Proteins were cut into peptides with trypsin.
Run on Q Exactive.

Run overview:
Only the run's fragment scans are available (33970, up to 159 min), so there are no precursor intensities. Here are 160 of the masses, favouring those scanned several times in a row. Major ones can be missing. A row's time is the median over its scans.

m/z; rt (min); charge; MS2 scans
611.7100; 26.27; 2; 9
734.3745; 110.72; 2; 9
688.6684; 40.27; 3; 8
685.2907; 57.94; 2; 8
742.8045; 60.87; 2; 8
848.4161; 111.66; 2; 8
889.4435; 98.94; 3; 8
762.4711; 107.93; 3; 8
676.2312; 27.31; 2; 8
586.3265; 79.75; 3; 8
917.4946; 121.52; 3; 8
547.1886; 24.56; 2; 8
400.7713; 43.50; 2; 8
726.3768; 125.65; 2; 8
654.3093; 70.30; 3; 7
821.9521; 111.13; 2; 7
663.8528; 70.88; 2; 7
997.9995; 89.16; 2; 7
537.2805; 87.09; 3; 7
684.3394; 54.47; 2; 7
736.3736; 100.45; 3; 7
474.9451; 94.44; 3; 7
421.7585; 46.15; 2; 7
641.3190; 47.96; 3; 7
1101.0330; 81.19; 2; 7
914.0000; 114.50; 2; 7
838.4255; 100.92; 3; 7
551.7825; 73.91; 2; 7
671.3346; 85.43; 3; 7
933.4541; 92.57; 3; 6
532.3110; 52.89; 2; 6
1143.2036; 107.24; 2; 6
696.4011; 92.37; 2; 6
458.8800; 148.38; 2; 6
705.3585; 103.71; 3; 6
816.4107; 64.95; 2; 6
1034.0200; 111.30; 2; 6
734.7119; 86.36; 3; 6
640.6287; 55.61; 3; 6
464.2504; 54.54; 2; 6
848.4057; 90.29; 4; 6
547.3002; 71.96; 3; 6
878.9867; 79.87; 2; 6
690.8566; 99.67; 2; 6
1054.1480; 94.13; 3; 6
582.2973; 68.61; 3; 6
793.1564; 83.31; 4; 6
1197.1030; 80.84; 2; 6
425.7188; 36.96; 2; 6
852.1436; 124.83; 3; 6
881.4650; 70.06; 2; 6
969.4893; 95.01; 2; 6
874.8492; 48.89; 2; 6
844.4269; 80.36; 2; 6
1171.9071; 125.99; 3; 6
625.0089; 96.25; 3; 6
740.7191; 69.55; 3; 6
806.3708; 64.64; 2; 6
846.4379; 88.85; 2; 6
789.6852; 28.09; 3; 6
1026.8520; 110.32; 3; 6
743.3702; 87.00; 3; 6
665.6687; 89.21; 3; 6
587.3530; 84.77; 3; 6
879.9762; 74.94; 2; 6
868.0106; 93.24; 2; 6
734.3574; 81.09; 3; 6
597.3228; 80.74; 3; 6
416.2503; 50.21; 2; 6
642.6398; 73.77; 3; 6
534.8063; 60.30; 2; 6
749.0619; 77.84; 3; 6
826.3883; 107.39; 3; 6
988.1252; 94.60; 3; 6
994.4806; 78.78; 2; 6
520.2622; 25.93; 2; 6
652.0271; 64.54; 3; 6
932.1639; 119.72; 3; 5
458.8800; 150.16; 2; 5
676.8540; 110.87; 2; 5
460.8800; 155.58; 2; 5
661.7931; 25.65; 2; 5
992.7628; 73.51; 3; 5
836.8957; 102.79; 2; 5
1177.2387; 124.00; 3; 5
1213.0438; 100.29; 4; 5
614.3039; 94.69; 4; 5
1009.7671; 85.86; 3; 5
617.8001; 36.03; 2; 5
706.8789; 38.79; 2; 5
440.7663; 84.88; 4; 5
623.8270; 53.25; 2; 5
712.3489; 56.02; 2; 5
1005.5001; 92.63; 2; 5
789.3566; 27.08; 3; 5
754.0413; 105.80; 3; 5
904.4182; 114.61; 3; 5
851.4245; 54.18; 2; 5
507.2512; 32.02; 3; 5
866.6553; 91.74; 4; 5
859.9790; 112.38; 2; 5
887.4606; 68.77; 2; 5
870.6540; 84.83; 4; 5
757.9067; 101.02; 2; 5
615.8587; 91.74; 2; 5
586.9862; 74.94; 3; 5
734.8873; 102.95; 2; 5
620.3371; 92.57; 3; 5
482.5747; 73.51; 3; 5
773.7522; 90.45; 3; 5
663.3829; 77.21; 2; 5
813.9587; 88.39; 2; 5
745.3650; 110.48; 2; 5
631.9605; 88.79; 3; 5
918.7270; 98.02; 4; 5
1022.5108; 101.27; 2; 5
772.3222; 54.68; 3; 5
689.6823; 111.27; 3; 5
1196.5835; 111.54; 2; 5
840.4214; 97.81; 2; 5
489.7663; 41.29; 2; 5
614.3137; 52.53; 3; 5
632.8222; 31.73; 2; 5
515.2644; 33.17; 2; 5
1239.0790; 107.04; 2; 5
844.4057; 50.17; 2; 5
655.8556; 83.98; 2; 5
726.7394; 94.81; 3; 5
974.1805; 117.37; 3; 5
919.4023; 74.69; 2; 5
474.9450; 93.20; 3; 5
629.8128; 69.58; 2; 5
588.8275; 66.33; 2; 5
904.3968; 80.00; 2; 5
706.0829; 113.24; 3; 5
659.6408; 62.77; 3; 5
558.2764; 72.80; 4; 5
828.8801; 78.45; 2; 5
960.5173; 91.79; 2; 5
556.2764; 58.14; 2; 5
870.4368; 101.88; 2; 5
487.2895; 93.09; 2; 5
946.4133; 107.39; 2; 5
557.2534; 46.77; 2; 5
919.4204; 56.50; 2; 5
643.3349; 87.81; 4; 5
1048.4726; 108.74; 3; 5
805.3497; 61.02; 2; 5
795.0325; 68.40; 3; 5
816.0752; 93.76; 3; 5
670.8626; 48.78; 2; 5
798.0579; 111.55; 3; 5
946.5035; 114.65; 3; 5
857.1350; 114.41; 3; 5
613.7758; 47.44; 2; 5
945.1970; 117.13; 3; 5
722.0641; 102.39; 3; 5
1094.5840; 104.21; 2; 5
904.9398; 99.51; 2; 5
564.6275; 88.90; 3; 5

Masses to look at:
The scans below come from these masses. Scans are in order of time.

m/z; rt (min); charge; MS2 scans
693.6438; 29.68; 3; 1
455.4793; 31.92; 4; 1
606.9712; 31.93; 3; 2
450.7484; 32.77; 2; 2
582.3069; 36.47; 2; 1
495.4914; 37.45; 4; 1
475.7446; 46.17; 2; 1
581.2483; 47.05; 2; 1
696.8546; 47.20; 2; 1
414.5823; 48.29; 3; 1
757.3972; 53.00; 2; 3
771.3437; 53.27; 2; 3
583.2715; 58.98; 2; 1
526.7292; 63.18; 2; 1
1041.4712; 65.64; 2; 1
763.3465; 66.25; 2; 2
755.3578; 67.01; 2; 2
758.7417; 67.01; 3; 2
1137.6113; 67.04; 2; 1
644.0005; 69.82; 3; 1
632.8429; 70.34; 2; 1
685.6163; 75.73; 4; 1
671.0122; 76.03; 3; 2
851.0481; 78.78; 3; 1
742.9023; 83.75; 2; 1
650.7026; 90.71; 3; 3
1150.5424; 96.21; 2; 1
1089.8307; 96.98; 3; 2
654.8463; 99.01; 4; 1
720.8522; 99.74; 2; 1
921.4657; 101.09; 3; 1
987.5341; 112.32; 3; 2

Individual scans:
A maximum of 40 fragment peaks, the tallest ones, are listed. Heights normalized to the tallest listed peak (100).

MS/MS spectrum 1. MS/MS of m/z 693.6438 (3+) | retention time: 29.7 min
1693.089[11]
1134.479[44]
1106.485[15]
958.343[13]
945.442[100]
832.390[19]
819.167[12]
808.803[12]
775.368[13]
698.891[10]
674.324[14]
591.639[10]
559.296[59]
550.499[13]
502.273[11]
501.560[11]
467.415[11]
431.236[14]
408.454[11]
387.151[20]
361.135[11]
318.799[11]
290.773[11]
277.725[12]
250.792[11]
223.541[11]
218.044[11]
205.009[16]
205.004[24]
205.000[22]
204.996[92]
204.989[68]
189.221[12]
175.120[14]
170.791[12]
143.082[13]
Marked peaks:
| m/z | ion |
|---|---|
| 175.12 | y1 |
| 431.24 | y4 |
| 502.27 | y5 |
| 559.30 | y6 |
| 674.32 | y7 |
| 775.37 | y8 |
| 832.39 | y9 |
| 945.44 | y10 |
| 1134.48 | b11 |
| 1106.49 | a11 |
| 387.15 | internal-P[Oxidation]GTD |
Call: GDFGERGETGQP[Oxidation]GTDGAAGQR (about even)

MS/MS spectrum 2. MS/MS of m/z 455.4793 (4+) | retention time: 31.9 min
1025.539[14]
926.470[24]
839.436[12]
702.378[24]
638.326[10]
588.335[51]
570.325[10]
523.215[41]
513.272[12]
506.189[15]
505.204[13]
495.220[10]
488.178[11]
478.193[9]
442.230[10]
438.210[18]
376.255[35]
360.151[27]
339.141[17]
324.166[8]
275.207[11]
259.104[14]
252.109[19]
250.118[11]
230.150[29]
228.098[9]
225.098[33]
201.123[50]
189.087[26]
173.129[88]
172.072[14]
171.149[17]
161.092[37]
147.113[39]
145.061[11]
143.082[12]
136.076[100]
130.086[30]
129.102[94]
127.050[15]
Marked peaks:
| m/z | ion |
|---|---|
| 147.11 | y1 |
| 275.21 | y2 |
| 376.26 | y3 |
| 588.34 | y5 |
| 702.38 | y6 |
| 839.44 | y7 |
| 926.47 | y8 |
| 1025.54 | y9 |
| 513.27 | y9++ |
| 189.09 | b2 |
| 360.15 | b4 |
| 523.22 | b5 |
| 129.10 | y1-H2O |
| 130.09 | y1-NH3 |
| 570.33 | y5-H2O |
| 228.10 | b3-H2O |
| 505.20 | b5-H2O |
| 506.19 | b5-NH3 |
| 161.09 | a2 |
| 495.22 | a5 |
| 127.05 | internal-SG-H2O |
| 145.06 | internal-SG |
| 172.07 | internal-GN |
| 173.13 | internal-TV-CO |
| 201.12 | internal-TV |
| 225.10 | internal-SH |
| 230.15 | internal-TK |
| 252.11 | internal-HN |
| 259.10 | internal-SGN |
| 324.17 | internal-VSH |
| 339.14 | internal-SHN |
| 438.21 | internal-VSHN |
| 442.23 | internal-PDTK |
| 136.08 | immonium Y |
Call: TSGNYATVVSHNPDTKK (almost certain)

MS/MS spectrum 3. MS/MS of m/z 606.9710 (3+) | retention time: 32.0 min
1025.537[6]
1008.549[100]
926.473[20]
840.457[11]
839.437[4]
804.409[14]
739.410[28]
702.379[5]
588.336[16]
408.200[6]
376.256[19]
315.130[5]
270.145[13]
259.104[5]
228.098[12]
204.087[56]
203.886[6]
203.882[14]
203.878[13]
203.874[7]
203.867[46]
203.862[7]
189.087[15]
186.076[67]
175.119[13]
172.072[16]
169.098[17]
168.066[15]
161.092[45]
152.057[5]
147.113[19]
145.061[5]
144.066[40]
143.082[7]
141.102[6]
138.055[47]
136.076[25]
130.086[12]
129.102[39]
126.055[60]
Same neutral mass as scan 2, at another charge and at about the same time. Recurring here: scan 2's b2, y1, y3, y5, y6, y7, y8 and y9.
Marked peaks:
| m/z | ion |
|---|---|
| 147.11 | y1 |
| 376.26 | y3 |
| 588.34 | y5 |
| 702.38 | y6 |
| 839.44 | y7 |
| 926.47 | y8 |
| 1025.54 | y9 |
| 189.09 | b2 |
| 129.10 | y1-H2O |
| 130.09 | y1-NH3 |
| 228.10 | b3-H2O |
| 161.09 | a2 |
| 259.10 | internal-SGN |
| 136.08 | immonium Y |
Call: TSGNYATVVSHNPDTKK (almost certain)

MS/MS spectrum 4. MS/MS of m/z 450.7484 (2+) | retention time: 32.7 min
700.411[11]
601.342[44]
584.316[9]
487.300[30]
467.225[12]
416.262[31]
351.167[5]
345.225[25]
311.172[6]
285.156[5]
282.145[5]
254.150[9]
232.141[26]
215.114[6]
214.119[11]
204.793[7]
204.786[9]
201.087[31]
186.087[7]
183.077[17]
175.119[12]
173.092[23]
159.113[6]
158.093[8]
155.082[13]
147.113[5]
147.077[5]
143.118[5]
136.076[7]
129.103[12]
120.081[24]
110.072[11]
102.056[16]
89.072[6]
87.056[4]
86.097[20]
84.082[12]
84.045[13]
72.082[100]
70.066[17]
Marked peaks:
| m/z | ion |
|---|---|
| 175.12 | y1 |
| 232.14 | y2 |
| 345.23 | y3 |
| 416.26 | y4 |
| 487.30 | y5 |
| 601.34 | y6 |
| 700.41 | y7 |
| 201.09 | b2 |
| 158.09 | y1-NH3 |
| 215.11 | y2-NH3 |
| 584.32 | y6-NH3 |
| 183.08 | b2-H2O |
| 282.15 | b3-H2O |
| 467.23 | b5-H2O |
| 102.06 | a1 |
| 173.09 | a2 |
| 186.09 | internal-NA |
| 214.12 | internal-VN |
| 285.16 | internal-AVN |
| 72.08 | immonium V |
| 84.05 | immonium E-H2O |
| 86.10 | immonium L/I |
| 87.06 | immonium N |
Call: EAVNAALGR (almost certain)

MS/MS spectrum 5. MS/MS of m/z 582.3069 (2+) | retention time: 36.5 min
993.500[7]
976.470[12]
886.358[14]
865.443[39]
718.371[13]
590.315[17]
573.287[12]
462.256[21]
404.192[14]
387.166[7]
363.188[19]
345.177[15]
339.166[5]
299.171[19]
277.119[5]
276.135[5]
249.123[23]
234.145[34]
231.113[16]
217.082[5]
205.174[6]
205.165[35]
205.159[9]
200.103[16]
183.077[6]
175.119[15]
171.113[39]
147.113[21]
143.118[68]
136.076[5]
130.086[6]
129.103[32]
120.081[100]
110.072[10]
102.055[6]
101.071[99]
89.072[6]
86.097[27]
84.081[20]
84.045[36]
Marked peaks:
| m/z | ion |
|---|---|
| 147.11 | y1 |
| 234.15 | y2 |
| 363.19 | y3 |
| 462.26 | y4 |
| 590.32 | y5 |
| 718.37 | y6 |
| 865.44 | y7 |
| 993.50 | y8 |
| 171.11 | b2 |
| 299.17 | b3 |
| 129.10 | y1-H2O |
| 130.09 | y1-NH3 |
| 345.18 | y3-H2O |
| 573.29 | y5-NH3 |
| 976.47 | y8-NH3 |
| 143.12 | a2 |
| 200.10 | internal-AQ |
| 217.08 | internal-ES |
| 276.14 | internal-QF |
| 404.19 | internal-QFQ |
| 84.05 | immonium E-H2O |
| 84.08 | immonium K-NH3 |
| 101.07 | immonium Q |
| 102.06 | immonium E |
| 120.08 | immonium F |
Call: VAQFQQVESK (almost certain)

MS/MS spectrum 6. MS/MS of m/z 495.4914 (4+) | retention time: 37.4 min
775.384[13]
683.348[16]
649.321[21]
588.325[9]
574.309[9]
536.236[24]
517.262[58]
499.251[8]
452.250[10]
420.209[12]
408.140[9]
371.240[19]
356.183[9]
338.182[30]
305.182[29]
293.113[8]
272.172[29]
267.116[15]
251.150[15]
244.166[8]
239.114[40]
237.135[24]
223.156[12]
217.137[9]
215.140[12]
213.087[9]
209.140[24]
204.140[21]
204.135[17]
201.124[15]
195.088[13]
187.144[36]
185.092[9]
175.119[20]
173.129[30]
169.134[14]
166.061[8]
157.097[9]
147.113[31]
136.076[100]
Marked peaks:
| m/z | ion |
|---|---|
| 147.11 | y1 |
| 305.18 | y3 |
| 420.21 | y4 |
| 517.26 | y5 |
| 201.12 | b2 |
| 338.18 | b3 |
| 574.31 | b5 |
| 499.25 | y5-H2O |
| 173.13 | a2 |
| 136.08 | immonium Y |
Call: VTHVHLMYENTHPDGTK (highly likely)

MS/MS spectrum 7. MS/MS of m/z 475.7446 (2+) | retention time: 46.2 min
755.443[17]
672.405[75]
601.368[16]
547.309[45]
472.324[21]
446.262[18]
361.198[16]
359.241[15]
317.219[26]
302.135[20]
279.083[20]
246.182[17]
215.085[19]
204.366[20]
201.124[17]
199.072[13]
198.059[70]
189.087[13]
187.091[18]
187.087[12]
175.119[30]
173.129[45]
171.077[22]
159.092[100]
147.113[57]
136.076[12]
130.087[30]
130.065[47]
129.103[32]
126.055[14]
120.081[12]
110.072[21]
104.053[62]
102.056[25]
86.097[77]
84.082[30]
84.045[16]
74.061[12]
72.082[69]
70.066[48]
Marked peaks:
| m/z | ion |
|---|---|
| 175.12 | y1 |
| 359.24 | y3 |
| 472.32 | y4 |
| 601.37 | y5 |
| 672.41 | y6 |
| 279.08 | b2 |
| 755.44 | y7-CH4SO |
| 215.09 | b2-CH4SO |
| 84.05 | immonium E-H2O |
| 86.10 | immonium L/I |
| 102.06 | immonium E |
| 104.05 | immonium M |
Call: MM[Oxidation]AEILAR (about even); else M[Oxidation]MAEILAR (about even)

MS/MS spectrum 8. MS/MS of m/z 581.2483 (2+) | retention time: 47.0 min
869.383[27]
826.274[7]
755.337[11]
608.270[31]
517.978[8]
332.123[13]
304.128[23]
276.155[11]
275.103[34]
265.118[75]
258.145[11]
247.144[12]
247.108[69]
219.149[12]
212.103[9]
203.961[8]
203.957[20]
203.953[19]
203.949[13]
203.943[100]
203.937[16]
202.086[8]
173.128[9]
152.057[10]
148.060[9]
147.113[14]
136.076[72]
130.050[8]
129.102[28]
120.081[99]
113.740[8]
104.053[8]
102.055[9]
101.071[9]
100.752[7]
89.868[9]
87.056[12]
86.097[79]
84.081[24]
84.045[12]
Marked peaks:
| m/z | ion |
|---|---|
| 147.11 | y1 |
| 276.16 | y2 |
| 608.27 | y5 |
| 755.34 | y6 |
| 869.38 | y8 |
| 129.10 | y1-H2O |
| 258.15 | y2-H2O |
| 275.10 | b2-H2O |
| 332.12 | b3-H2O |
| 102.06 | a1 |
| 265.12 | a2 |
| 84.05 | immonium E-H2O |
| 84.08 | immonium K-NH3 |
| 87.06 | immonium N |
| 104.05 | immonium M |
| 120.08 | immonium F |
| 136.08 | immonium Y |
Call: EYGGFSNMEK (almost certain)

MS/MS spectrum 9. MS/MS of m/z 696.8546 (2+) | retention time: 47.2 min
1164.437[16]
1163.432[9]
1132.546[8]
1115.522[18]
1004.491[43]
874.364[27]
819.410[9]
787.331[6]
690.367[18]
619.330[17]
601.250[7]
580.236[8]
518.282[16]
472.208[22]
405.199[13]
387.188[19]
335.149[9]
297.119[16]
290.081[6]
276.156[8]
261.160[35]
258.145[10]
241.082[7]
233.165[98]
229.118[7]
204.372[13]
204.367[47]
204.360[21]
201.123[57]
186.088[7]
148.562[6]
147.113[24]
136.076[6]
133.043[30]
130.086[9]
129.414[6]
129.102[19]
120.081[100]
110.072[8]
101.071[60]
Marked peaks:
| m/z | ion |
|---|---|
| 147.11 | y1 |
| 276.16 | y2 |
| 405.20 | y3 |
| 518.28 | y4 |
| 619.33 | y5 |
| 690.37 | y6 |
| 819.41 | y7 |
| 1004.49 | y9 |
| 1132.55 | y10 |
| 261.16 | b2 |
| 129.10 | y1-H2O |
| 130.09 | y1-NH3 |
| 258.15 | y2-H2O |
| 387.19 | y3-H2O |
| 1115.52 | y10-NH3 |
| 233.17 | a2 |
| 186.09 | internal-QG |
| 101.07 | immonium Q |
| 120.08 | immonium F |
Call: FLQGQEATIEEK (almost certain)

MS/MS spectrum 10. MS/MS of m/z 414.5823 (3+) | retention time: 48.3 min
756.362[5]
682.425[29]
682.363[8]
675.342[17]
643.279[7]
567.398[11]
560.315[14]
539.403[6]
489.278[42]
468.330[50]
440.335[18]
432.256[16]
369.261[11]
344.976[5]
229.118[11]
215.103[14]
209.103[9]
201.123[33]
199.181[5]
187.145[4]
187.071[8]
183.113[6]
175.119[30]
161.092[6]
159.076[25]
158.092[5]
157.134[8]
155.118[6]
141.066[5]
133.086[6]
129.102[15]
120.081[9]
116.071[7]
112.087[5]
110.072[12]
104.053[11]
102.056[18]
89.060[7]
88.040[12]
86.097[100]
Marked peaks:
| m/z | ion |
|---|---|
| 175.12 | y1 |
| 432.26 | y4 |
| 489.28 | y5 |
| 560.32 | y6 |
| 675.34 | y7 |
| 369.26 | b3 |
| 468.33 | b4 |
| 567.40 | b5 |
| 682.43 | b6 |
| 158.09 | y1-NH3 |
| 120.08 | b2-NH3++ |
| 440.34 | a4 |
| 539.40 | a5 |
| 159.08 | internal-DA-CO |
| 183.11 | internal-SL-H2O |
| 187.07 | internal-DA |
| 201.12 | internal-SL |
| 215.10 | internal-VD |
| 86.10 | immonium L/I |
| 88.04 | immonium D |
| 112.09 | immonium R-NH3 |
Call: RVLVVDAGGSLR (almost certain)

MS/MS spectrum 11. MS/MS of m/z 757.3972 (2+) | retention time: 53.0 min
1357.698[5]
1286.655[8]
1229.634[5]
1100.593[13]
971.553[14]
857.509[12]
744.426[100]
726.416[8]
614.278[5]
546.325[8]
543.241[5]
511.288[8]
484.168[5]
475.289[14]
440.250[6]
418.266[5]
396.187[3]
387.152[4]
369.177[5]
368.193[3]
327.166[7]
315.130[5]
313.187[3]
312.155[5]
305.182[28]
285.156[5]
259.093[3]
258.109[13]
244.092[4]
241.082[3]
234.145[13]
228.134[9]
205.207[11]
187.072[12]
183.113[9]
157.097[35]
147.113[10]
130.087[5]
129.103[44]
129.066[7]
Marked peaks:
| m/z | ion |
|---|---|
| 147.11 | y1 |
| 234.15 | y2 |
| 305.18 | y3 |
| 418.27 | y4 |
| 475.29 | y5 |
| 546.33 | y6 |
| 744.43 | y8 |
| 857.51 | y9 |
| 971.55 | y10 |
| 1100.59 | y11 |
| 1229.63 | y12 |
| 1286.66 | y13 |
| 1357.70 | y14 |
| 157.10 | b2 |
| 228.13 | b3 |
| 285.16 | b4 |
| 543.24 | b6 |
| 130.09 | y1-NH3 |
| 726.42 | y8-H2O |
| 396.19 | b5-H2O |
| 129.10 | a2 |
| 129.07 | internal-AG |
| 187.07 | internal-GE |
| 241.08 | internal-EE-H2O |
| 244.09 | internal-EN |
| 258.11 | internal-AGE |
| 259.09 | internal-EE |
| 313.19 | internal-AGIA |
| 327.17 | internal-PTAG |
| 387.15 | internal-AGEE |
| 440.25 | internal-PTAGI |
| 511.29 | internal-PTAGIA |
Call: GVAGEENLPTAGIASK (almost certain)

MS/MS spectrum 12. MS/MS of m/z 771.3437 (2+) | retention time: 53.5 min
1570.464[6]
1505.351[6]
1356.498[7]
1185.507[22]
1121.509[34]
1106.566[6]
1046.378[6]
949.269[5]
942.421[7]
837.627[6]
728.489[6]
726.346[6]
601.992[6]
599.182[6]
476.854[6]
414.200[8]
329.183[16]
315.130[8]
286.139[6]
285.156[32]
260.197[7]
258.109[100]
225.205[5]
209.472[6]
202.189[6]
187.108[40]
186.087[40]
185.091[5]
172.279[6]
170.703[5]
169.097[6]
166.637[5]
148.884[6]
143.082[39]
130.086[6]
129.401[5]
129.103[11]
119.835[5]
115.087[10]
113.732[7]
Marked peaks:
| m/z | ion |
|---|---|
| 260.20 | y2 |
| 726.35 | y6 |
| 942.42 | y8 |
| 1185.51 | y11 |
| 143.08 | b2 |
| 258.11 | b3 |
| 414.20 | b5 |
| 129.10 | y1-H2O |
| 130.09 | y1-NH3 |
| 1121.51 | y11-CH4SO |
| 115.09 | a2 |
| 286.14 | internal-ADV |
Call: AADVGADDTGFM[Oxidation]DIK (almost certain)

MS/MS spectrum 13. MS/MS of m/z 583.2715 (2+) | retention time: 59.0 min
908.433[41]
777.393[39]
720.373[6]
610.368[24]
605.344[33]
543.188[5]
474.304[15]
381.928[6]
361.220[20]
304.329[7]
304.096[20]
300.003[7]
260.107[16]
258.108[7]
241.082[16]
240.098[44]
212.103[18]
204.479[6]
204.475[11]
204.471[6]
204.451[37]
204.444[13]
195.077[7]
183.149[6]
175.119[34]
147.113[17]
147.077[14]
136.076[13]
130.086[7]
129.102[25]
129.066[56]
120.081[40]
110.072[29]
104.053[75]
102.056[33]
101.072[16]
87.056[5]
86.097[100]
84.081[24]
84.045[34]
Marked peaks:
| m/z | ion |
|---|---|
| 175.12 | y1 |
| 361.22 | y3 |
| 474.30 | y4 |
| 605.34 | y5 |
| 720.37 | y6 |
| 777.39 | y7 |
| 908.43 | y8 |
| 258.11 | b2 |
| 240.10 | b2-H2O |
| 241.08 | b2-NH3 |
| 543.19 | b5-H2O |
| 102.06 | a1 |
| 260.11 | internal-QM |
| 304.10 | internal-MGD |
| 84.05 | immonium E-H2O |
| 86.10 | immonium L/I |
| 101.07 | immonium Q |
| 104.05 | immonium M |
Call: EQMGDMLSVR (almost certain)

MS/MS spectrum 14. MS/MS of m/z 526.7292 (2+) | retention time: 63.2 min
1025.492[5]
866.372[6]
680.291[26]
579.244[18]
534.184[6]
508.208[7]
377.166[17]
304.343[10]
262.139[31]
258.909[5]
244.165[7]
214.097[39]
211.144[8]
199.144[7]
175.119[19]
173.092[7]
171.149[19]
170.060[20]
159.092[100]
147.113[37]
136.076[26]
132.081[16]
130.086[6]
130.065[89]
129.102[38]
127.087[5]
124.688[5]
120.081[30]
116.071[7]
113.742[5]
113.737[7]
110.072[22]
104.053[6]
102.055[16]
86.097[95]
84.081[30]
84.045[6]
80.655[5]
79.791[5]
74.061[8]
Marked peaks:
| m/z | ion |
|---|---|
| 147.11 | y1 |
| 262.14 | y2 |
| 377.17 | y3 |
| 508.21 | y4 |
| 579.24 | y5 |
| 680.29 | y6 |
| 866.37 | y7 |
| 129.10 | y1-H2O |
| 130.09 | y1-NH3 |
| 74.06 | immonium T |
| 84.08 | immonium K-NH3 |
| 104.05 | immonium M |
| 159.09 | immonium W |
Call: WWTAMDDK (almost certain)

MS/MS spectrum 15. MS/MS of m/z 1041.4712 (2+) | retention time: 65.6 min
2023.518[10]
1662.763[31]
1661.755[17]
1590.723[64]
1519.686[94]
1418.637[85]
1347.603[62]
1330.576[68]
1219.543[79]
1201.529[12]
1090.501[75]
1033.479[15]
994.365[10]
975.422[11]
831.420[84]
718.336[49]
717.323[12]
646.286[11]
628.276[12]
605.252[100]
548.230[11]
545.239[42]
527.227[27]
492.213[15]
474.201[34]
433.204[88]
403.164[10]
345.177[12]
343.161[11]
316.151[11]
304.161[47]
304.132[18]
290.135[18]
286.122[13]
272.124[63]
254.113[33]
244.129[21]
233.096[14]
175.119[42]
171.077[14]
Marked peaks:
| m/z | ion |
|---|---|
| 175.12 | y1 |
| 304.16 | y2 |
| 433.20 | y3 |
| 548.23 | y4 |
| 605.25 | y5 |
| 718.34 | y6 |
| 831.42 | y7 |
| 1033.48 | y9 |
| 1090.50 | y10 |
| 1219.54 | y11 |
| 1347.60 | y12 |
| 1418.64 | y13 |
| 1519.69 | y14 |
| 1590.72 | y15 |
| 1661.76 | y16 |
| 290.14 | b3 |
| 492.21 | b5 |
| 1201.53 | y11-H2O |
| 1330.58 | y12-NH3 |
| 171.08 | b2-H2O |
| 272.12 | b3-H2O |
| 403.16 | b4-H2O |
| 474.20 | b5-H2O |
| 545.24 | b6-H2O |
| 646.29 | b7-H2O |
| 717.32 | b8-H2O |
| 233.10 | internal-TM |
| 244.13 | internal-AAT |
| 286.12 | internal-TMA-H2O |
| 304.13 | internal-TMA |
| 316.15 | internal-SDL |
| 1662.76 | y16 isotope |
Call: TSTMAATAQEGSDLLGDEER (almost certain)

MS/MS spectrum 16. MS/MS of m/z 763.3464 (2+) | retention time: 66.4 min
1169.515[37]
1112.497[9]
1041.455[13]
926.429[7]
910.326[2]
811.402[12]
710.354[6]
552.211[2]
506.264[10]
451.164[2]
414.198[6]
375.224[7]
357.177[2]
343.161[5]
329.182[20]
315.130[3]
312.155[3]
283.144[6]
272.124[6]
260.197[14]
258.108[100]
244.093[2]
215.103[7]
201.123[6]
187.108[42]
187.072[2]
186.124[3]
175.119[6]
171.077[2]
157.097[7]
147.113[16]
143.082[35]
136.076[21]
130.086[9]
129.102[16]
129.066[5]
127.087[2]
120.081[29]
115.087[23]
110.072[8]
Against scan 12, this peptide measures about 15.99 Da lighter. The peaks in common include that scan's b2, b3, b5 and y2. Moved by the same mass: scan 12's y6 to 710.35, y8 to 926.43, y11 to 1169.52.
Marked peaks:
| m/z | ion |
|---|---|
| 147.11 | y1 |
| 260.20 | y2 |
| 375.22 | y3 |
| 506.26 | y4 |
| 710.35 | y6 |
| 811.40 | y7 |
| 926.43 | y8 |
| 1041.46 | y9 |
| 1112.50 | y10 |
| 1169.52 | y11 |
| 143.08 | b2 |
| 258.11 | b3 |
| 357.18 | b4 |
| 414.20 | b5 |
| 129.10 | y1-H2O |
| 130.09 | y1-NH3 |
| 115.09 | a2 |
| 329.18 | a4 |
| 129.07 | internal-GA |
| 157.10 | internal-VG |
| 187.07 | internal-AD |
| 187.11 | internal-DV-CO |
| 215.10 | internal-DV |
| 244.09 | internal-GAD |
| 272.12 | internal-DVG |
| 343.16 | internal-ADVG |
| 451.16 | internal-GFMD |
| 120.08 | immonium F |
Call: AADVGADDTGFMDIK (almost certain)

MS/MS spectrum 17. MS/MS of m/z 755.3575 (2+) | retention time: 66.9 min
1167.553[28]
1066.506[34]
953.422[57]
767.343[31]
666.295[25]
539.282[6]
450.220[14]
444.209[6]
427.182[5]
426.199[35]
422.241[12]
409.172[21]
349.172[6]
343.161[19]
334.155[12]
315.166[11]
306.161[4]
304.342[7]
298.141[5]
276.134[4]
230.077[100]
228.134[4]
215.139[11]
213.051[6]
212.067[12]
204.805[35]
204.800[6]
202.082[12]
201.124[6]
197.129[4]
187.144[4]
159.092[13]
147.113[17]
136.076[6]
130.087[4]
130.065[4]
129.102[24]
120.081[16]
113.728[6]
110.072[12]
Marked peaks:
| m/z | ion |
|---|---|
| 147.11 | y1 |
| 349.17 | y3 |
| 450.22 | y4 |
| 666.30 | y6 |
| 767.34 | y7 |
| 953.42 | y8 |
| 1066.51 | y9 |
| 1167.55 | y10 |
| 230.08 | b2 |
| 343.16 | b3 |
| 444.21 | b4 |
| 129.10 | y1-H2O |
| 130.09 | y1-NH3 |
| 212.07 | b2-H2O |
| 213.05 | b2-NH3 |
| 426.20 | b4-H2O |
| 427.18 | b4-NH3 |
| 539.28 | b5-H2O |
| 202.08 | a2 |
| 315.17 | a3 |
| 187.14 | internal-LT-CO |
| 197.13 | internal-LT-H2O |
| 215.14 | internal-LT |
| 228.13 | internal-NL |
| 159.09 | immonium W |
Call: DNLTLWTSETSDK (almost certain)

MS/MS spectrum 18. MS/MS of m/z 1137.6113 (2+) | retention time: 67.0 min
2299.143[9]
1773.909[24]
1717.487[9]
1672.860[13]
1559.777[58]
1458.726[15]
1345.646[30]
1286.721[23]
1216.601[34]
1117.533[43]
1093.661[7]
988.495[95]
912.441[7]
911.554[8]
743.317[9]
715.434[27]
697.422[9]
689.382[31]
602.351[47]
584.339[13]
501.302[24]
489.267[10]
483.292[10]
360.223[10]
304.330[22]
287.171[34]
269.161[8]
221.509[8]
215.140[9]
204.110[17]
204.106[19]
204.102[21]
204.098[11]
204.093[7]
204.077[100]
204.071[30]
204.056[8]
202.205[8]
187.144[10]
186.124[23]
Marked peaks:
| m/z | ion |
|---|---|
| 360.22 | y3 |
| 489.27 | y4 |
| 689.38 | y6 |
| 988.50 | y9 |
| 1117.53 | y10 |
| 1216.60 | y11 |
| 1345.65 | y12 |
| 1458.73 | y13 |
| 1559.78 | y14 |
| 1773.91 | y16 |
| 215.14 | b2 |
| 501.30 | b5 |
| 602.35 | b6 |
| 715.43 | b7 |
| 1286.72 | b12 |
| 1672.86 | b16 |
| 483.29 | b5-H2O |
| 584.34 | b6-H2O |
| 697.42 | b7-H2O |
| 911.55 | b9-H2O |
| 187.14 | a2 |
| 186.12 | internal-GK |
| 269.16 | internal-TGK-H2O |
| 287.17 | internal-TGK |
Call: TLTGKTITLEVEPSDSIENVK (almost certain)

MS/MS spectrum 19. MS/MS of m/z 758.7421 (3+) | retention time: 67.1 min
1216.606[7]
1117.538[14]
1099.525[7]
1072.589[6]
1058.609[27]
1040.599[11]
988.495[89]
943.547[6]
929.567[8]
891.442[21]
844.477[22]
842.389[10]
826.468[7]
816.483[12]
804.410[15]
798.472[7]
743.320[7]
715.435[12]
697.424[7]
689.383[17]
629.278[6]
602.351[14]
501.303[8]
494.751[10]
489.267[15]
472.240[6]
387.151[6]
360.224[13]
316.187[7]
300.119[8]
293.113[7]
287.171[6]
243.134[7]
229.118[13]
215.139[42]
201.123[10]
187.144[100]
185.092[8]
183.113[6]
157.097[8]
Same neutral mass as scan 18, at another charge and at about the same time. The peaks in common include that scan's b6, b7, y3, y4, y6, y9, y10 and y11.
Marked peaks:
| m/z | ion |
|---|---|
| 360.22 | y3 |
| 489.27 | y4 |
| 689.38 | y6 |
| 804.41 | y7 |
| 891.44 | y8 |
| 988.50 | y9 |
| 494.75 | y9++ |
| 1117.54 | y10 |
| 1216.61 | y11 |
| 215.14 | b2 |
| 316.19 | b3 |
| 501.30 | b5 |
| 602.35 | b6 |
| 715.44 | b7 |
| 816.48 | b8 |
| 929.57 | b9 |
| 1058.61 | b10 |
| 472.24 | y4-NH3 |
| 1099.53 | y10-H2O |
| 697.42 | b7-H2O |
| 798.47 | b8-H2O |
| 1040.60 | b10-H2O |
| 187.14 | a2 |
| 157.10 | internal-PS-CO |
| 183.11 | internal-SI-H2O |
| 185.09 | internal-PS |
| 201.12 | internal-SI |
| 229.12 | internal-EV |
| 243.13 | internal-LE |
| 287.17 | internal-TGK |
| 300.12 | internal-PSD |
| 387.15 | internal-PSDS |
| 629.28 | internal-PSDSIE |
Call: TLTGKTITLEVEPSDSIENVK (almost certain)

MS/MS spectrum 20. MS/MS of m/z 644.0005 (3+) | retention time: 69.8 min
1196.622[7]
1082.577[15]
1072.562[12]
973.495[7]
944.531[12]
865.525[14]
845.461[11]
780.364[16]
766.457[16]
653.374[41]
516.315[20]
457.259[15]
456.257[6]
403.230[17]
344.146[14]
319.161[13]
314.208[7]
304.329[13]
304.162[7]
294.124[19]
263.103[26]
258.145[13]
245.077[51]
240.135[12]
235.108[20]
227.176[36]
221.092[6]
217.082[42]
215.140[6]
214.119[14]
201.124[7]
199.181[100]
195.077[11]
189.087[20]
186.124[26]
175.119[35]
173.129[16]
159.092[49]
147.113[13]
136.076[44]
Marked peaks:
| m/z | ion |
|---|---|
| 175.12 | y1 |
| 304.16 | y2 |
| 403.23 | y3 |
| 516.32 | y4 |
| 653.37 | y5 |
| 766.46 | y6 |
| 865.53 | y7 |
| 1082.58 | y9 |
| 1196.62 | y10 |
| 227.18 | b2 |
| 314.21 | b3 |
| 199.18 | a2 |
| 173.13 | internal-LS-CO |
| 189.09 | internal-SE-CO |
| 201.12 | internal-LS |
| 217.08 | internal-SE |
| 221.09 | internal-YG |
| 136.08 | immonium Y |
Call: LLSEYGANGC[Carbamidomethyl]VIHLVER (almost certain)

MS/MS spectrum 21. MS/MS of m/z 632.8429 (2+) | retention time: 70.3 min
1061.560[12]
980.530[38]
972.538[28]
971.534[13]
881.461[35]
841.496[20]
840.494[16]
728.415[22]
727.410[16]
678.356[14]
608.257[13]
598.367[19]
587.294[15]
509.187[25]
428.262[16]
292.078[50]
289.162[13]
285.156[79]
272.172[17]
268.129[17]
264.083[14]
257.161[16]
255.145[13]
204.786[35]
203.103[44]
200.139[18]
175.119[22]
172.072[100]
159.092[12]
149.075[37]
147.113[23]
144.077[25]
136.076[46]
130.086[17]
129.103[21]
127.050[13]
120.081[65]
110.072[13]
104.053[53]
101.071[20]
Marked peaks:
| m/z | ion |
|---|---|
| 147.11 | y1 |
| 881.46 | y7 |
| 980.53 | y8 |
| 172.07 | b2 |
| 285.16 | b3 |
| 129.10 | y1-H2O |
| 130.09 | y1-NH3 |
| 268.13 | b3-NH3 |
| 144.08 | a2 |
| 257.16 | a3 |
| 509.19 | internal-SYEE |
| 136.08 | immonium Y |
Call: NGIVSYEEIIK (highly likely)

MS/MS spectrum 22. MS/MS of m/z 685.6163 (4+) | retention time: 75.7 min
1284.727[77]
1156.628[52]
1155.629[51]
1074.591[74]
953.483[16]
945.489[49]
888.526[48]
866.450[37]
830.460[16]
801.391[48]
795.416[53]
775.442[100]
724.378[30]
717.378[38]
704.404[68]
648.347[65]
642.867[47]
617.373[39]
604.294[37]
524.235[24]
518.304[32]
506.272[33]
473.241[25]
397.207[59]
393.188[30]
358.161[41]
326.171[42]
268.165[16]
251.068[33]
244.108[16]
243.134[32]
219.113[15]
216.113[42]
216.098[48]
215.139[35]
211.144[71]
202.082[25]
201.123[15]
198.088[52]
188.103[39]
Marked peaks:
| m/z | ion |
|---|---|
| 518.30 | y4 |
| 617.37 | y5 |
| 704.40 | y6 |
| 775.44 | y7 |
| 888.53 | y8 |
| 1074.59 | y10 |
| 1284.73 | y12 |
| 642.87 | y12++ |
| 648.35 | b7 |
| 795.42 | b8 |
| 866.45 | b9 |
| 953.48 | b10 |
| 268.17 | internal-PIG |
| 393.19 | internal-APSH |
| 397.21 | internal-PIGE |
| 506.27 | internal-PSHAI |
Call: AAPSHAIFASNTSSLPIGEIASVTNRK (highly likely)

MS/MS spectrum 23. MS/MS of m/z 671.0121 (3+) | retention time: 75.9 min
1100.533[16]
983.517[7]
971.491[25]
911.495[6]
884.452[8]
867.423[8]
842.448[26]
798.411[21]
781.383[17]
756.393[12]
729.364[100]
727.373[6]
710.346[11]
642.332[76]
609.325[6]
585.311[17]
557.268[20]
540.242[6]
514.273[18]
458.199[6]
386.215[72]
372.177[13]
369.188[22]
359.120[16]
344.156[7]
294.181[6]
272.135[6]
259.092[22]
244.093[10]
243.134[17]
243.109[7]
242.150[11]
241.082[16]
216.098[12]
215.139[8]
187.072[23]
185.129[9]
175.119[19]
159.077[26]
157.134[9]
Marked peaks:
| m/z | ion |
|---|---|
| 175.12 | y1 |
| 386.22 | y3 |
| 514.27 | y4 |
| 585.31 | y5 |
| 642.33 | y6 |
| 729.36 | y7 |
| 842.45 | y8 |
| 971.49 | y9 |
| 1100.53 | y10 |
| 216.10 | b2 |
| 344.16 | b3 |
| 458.20 | b4 |
| 557.27 | b5 |
| 727.37 | b7 |
| 798.41 | b8 |
| 911.50 | b9 |
| 272.14 | y2-NH3 |
| 369.19 | y3-NH3 |
| 540.24 | b5-NH3 |
| 710.35 | b7-NH3 |
| 781.38 | b8-NH3 |
| 157.13 | internal-LA-CO |
| 185.13 | internal-LA |
| 215.14 | internal-IE-CO |
| 241.08 | internal-EE-H2O |
| 242.15 | internal-GLA |
| 243.11 | internal-NQ |
| 243.13 | internal-IE |
| 259.09 | internal-EE |
| 372.18 | internal-IEE |
Call: TNQNVGLAIEELSGAQPNR (almost certain)

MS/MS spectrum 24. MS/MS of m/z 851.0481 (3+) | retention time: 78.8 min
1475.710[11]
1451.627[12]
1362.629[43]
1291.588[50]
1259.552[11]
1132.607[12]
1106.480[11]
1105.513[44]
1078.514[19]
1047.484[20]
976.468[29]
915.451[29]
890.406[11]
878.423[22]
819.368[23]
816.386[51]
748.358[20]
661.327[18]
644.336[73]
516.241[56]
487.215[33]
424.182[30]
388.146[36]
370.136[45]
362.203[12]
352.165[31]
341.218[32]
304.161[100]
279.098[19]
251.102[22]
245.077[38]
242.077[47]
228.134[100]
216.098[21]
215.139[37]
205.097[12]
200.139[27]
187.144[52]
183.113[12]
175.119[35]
Marked peaks:
| m/z | ion |
|---|---|
| 175.12 | y1 |
| 304.16 | y2 |
| 516.24 | y4 |
| 644.34 | y5 |
| 816.39 | y7 |
| 915.45 | y8 |
| 1078.51 | y9 |
| 1451.63 | y12 |
| 388.15 | b4 |
| 487.22 | b5 |
| 242.08 | b3-H2O |
| 370.14 | b4-H2O |
| 200.14 | internal-QV-CO |
| 205.10 | internal-GF |
| 216.10 | internal-SQ |
| 228.13 | internal-QV |
| 245.08 | internal-ED |
| 352.17 | internal-GFF |
Call: DGSQVVGFFYEDEYVGDKPDER (highly likely)

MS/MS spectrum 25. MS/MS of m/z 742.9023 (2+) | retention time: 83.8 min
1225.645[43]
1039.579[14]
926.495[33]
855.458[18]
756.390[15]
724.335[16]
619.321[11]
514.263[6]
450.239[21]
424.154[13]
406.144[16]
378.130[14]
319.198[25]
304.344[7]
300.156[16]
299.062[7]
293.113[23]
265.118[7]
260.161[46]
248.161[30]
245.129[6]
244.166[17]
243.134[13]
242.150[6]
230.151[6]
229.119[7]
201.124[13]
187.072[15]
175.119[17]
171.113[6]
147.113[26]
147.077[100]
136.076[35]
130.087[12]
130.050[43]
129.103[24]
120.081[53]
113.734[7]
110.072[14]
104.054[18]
Marked peaks:
| m/z | ion |
|---|---|
| 147.08 | y1 |
| 260.16 | y2 |
| 514.26 | b4 |
| 756.39 | b6 |
| 855.46 | b7 |
| 926.50 | b8 |
| 1039.58 | b9 |
| 1225.65 | b11 |
| 130.05 | y1-NH3 |
| 242.15 | y2-H2O |
| 243.13 | y2-NH3 |
| 171.11 | internal-VA |
| 187.07 | internal-GE |
| 300.16 | internal-LGE |
Call: RLEDEIVALGELQ (almost certain)

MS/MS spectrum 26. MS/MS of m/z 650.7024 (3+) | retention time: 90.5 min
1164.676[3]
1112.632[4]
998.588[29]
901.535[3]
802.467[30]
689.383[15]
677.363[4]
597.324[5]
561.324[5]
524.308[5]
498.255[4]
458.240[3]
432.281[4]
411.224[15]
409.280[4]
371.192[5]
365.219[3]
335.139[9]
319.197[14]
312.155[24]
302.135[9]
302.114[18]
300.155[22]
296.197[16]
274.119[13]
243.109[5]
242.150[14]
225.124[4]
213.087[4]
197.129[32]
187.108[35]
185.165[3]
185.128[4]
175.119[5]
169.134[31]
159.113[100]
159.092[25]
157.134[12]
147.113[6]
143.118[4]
Marked peaks:
| m/z | ion |
|---|---|
| 147.11 | y1 |
| 319.20 | y3 |
| 432.28 | y4 |
| 561.32 | y5 |
| 689.38 | y6 |
| 802.47 | y7 |
| 901.54 | y8 |
| 998.59 | y9 |
| 1112.63 | y10 |
| 187.11 | b2 |
| 302.14 | b3 |
| 498.26 | b5 |
| 597.32 | b6 |
| 159.11 | a2 |
| 157.13 | internal-IA-CO |
| 169.13 | internal-PV-CO |
| 185.13 | internal-IA |
| 197.13 | internal-PV |
| 213.09 | internal-DP |
| 242.15 | internal-LQ |
| 243.11 | internal-QN |
| 296.20 | internal-PVV |
| 312.16 | internal-VDP |
| 371.19 | internal-LQE |
| 409.28 | internal-PVVL |
| 411.22 | internal-VDPV |
Call: SVDPVVLQNPVLQEIATK (almost certain)

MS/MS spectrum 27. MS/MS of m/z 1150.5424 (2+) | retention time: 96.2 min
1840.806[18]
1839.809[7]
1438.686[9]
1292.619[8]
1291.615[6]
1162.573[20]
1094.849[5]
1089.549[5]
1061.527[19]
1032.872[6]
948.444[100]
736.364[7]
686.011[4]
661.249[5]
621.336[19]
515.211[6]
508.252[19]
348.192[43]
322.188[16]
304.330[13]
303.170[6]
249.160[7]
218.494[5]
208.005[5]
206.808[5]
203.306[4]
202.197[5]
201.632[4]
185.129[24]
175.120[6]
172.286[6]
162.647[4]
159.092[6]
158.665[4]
Marked peaks:
| m/z | ion |
|---|---|
| 175.12 | y1 |
| 322.19 | y2 |
| 508.25 | y4 |
| 621.34 | y5 |
| 736.36 | y6 |
| 948.44 | y8 |
| 1061.53 | y9 |
| 1162.57 | y10 |
| 1291.62 | y11 |
| 1438.69 | y12 |
| 1839.81 | y16 |
| 185.13 | b2 |
| 348.19 | b3 |
| 1292.62 | y11 isotope |
Call: ALYLGDNDFETLPDDIGEFR (almost certain)

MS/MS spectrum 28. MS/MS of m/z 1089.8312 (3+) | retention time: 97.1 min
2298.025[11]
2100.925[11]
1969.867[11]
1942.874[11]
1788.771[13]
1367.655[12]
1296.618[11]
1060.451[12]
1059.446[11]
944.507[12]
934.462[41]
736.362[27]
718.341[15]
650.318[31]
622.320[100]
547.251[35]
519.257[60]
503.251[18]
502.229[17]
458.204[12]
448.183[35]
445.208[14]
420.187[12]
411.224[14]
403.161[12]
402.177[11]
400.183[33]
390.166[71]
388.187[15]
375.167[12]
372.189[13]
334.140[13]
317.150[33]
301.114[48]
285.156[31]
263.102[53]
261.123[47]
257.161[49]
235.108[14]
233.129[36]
Marked peaks:
| m/z | ion |
|---|---|
| 411.22 | y3 |
| 622.32 | y5 |
| 736.36 | y6 |
| 934.46 | y8 |
| 1296.62 | y11 |
| 1367.66 | y12 |
| 263.10 | b2 |
| 334.14 | b3 |
| 448.18 | b5 |
| 547.25 | b6 |
| 2100.93 | b19-H2O |
| 235.11 | a2 |
| 420.19 | a5 |
| 519.26 | a6 |
| 285.16 | internal-AGGV |
| 301.11 | internal-DAGG |
| 375.17 | internal-PNY |
| 390.17 | internal-PYE |
| 503.25 | internal-PYEL |
| 650.32 | internal-PYELF |
Call: FDAGGVPYELFMYDTGHAFTNPTNPNYTK (highly likely)

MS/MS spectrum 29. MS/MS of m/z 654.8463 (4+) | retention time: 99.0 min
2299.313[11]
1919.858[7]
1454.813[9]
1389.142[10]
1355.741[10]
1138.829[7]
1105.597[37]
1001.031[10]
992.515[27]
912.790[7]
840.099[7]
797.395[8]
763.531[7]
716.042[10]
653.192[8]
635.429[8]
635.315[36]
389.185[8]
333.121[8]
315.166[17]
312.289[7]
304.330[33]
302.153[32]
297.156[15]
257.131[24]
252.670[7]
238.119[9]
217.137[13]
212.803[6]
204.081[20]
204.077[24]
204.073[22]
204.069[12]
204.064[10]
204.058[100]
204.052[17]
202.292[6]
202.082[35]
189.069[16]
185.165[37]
Marked peaks:
| m/z | ion |
|---|---|
| 635.32 | y5 |
| 992.52 | y8 |
| 1105.60 | y9 |
| 1355.74 | y11 |
| 1454.81 | y12 |
| 1001.03 | y17++ |
| 202.08 | b2 |
| 315.17 | b3 |
| 297.16 | b3-H2O |
| 302.15 | internal-IGM |
| 389.19 | internal-SIGM |
Call: NSIGMIVSSSWVHILTQKPSFER (highly likely)

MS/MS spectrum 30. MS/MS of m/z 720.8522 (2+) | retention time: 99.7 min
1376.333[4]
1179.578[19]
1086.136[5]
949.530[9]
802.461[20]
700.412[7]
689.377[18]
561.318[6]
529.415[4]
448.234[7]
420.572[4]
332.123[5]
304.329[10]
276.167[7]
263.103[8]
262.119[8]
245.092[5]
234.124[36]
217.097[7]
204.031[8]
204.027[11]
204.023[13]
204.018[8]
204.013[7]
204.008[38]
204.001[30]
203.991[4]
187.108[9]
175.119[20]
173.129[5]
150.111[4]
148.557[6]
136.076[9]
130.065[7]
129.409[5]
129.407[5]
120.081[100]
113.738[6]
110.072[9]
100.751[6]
Marked peaks:
| m/z | ion |
|---|---|
| 175.12 | y1 |
| 448.23 | y3 |
| 561.32 | y4 |
| 689.38 | y5 |
| 802.46 | y6 |
| 949.53 | y7 |
| 1179.58 | y9 |
| 262.12 | b2 |
| 245.09 | b2-NH3 |
| 234.12 | a2 |
| 263.10 | internal-FD |
| 120.08 | immonium F |
Call: NFDDFLQIIC[Carbamidomethyl]R (almost certain)

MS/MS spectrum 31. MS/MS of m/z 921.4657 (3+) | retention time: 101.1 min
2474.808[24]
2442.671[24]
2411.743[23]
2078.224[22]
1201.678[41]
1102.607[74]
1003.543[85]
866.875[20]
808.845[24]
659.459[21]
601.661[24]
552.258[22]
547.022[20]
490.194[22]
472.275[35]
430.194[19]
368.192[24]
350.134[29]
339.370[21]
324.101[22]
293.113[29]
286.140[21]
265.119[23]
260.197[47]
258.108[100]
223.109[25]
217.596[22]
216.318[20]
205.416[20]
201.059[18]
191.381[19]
Marked peaks:
| m/z | ion |
|---|---|
| 260.20 | y2 |
| 472.28 | y4 |
| 1003.54 | y10 |
| 1102.61 | y11 |
| 1201.68 | y12 |
| 258.11 | b3 |
| 490.19 | b5-H2O |
| 265.12 | internal-TY |
| 286.14 | internal-AVD |
| 293.11 | internal-EY |
| 350.13 | internal-GEY |
Call: AGEYSVAVDTYLEYVVGSATSKPDIK (about even)

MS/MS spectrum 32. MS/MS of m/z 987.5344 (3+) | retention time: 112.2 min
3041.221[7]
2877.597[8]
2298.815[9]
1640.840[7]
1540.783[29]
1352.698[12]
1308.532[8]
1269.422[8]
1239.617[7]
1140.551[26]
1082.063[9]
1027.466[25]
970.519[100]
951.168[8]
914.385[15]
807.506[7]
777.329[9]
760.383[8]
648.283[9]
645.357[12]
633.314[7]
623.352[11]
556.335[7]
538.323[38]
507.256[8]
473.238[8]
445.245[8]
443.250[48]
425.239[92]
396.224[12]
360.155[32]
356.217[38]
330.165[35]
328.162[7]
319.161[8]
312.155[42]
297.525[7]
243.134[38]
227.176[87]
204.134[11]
Marked peaks:
| m/z | ion |
|---|---|
| 204.13 | y2 |
| 319.16 | y3 |
| 648.28 | y6 |
| 777.33 | y7 |
| 914.39 | y8 |
| 1027.47 | y9 |
| 1140.55 | y10 |
| 1239.62 | y11 |
| 1352.70 | y12 |
| 1540.78 | y14 |
| 1082.06 | y20++ |
| 227.18 | b2 |
| 356.22 | b3 |
| 443.25 | b4 |
| 556.34 | b5 |
| 425.24 | b4-H2O |
| 538.32 | b5-H2O |
| 243.13 | internal-IE |
| 312.16 | internal-IES-H2O |
| 328.16 | internal-AQQ |
| 330.17 | internal-IES |
| 396.22 | internal-PVAQ |
| 623.35 | internal-PVAQQV |
Call: IIESILEPVAQQVSTLVILHEEAEDGK (almost certain)

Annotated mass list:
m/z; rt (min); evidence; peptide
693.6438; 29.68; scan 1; GDFGERGETGQP[Oxidation]GTDGAAGQR (only a guess)
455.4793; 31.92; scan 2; TSGNYATVVSHNPDTKK
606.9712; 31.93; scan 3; TSGNYATVVSHNPDTKK
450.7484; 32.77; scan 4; EAVNAALGR
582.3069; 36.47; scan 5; VAQFQQVESK
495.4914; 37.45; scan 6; VTHVHLMYENTHPDGTK
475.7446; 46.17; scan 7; MM[Oxidation]AEILAR (site uncertain)
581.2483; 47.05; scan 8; EYGGFSNMEK
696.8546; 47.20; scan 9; FLQGQEATIEEK
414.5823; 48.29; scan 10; RVLVVDAGGSLR
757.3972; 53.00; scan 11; GVAGEENLPTAGIASK
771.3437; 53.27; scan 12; AADVGADDTGFM[Oxidation]DIK
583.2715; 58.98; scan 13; EQMGDMLSVR
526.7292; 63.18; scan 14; WWTAMDDK
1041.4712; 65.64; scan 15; TSTMAATAQEGSDLLGDEER
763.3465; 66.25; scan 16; AADVGADDTGFMDIK
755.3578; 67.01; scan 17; DNLTLWTSETSDK
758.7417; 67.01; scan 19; TLTGKTITLEVEPSDSIENVK
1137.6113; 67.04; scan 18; TLTGKTITLEVEPSDSIENVK
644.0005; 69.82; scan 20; LLSEYGANGC[Carbamidomethyl]VIHLVER
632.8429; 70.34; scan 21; NGIVSYEEIIK
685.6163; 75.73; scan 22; AAPSHAIFASNTSSLPIGEIASVTNRK
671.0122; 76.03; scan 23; TNQNVGLAIEELSGAQPNR
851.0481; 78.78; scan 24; DGSQVVGFFYEDEYVGDKPDER
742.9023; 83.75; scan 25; RLEDEIVALGELQ
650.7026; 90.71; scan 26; SVDPVVLQNPVLQEIATK
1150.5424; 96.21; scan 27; ALYLGDNDFETLPDDIGEFR
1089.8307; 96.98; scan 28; FDAGGVPYELFMYDTGHAFTNPTNPNYTK
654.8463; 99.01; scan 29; NSIGMIVSSSWVHILTQKPSFER
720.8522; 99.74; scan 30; NFDDFLQIIC[Carbamidomethyl]R
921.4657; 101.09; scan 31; AGEYSVAVDTYLEYVVGSATSKPDIK (uncertain)
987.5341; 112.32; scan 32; IIESILEPVAQQVSTLVILHEEAEDGK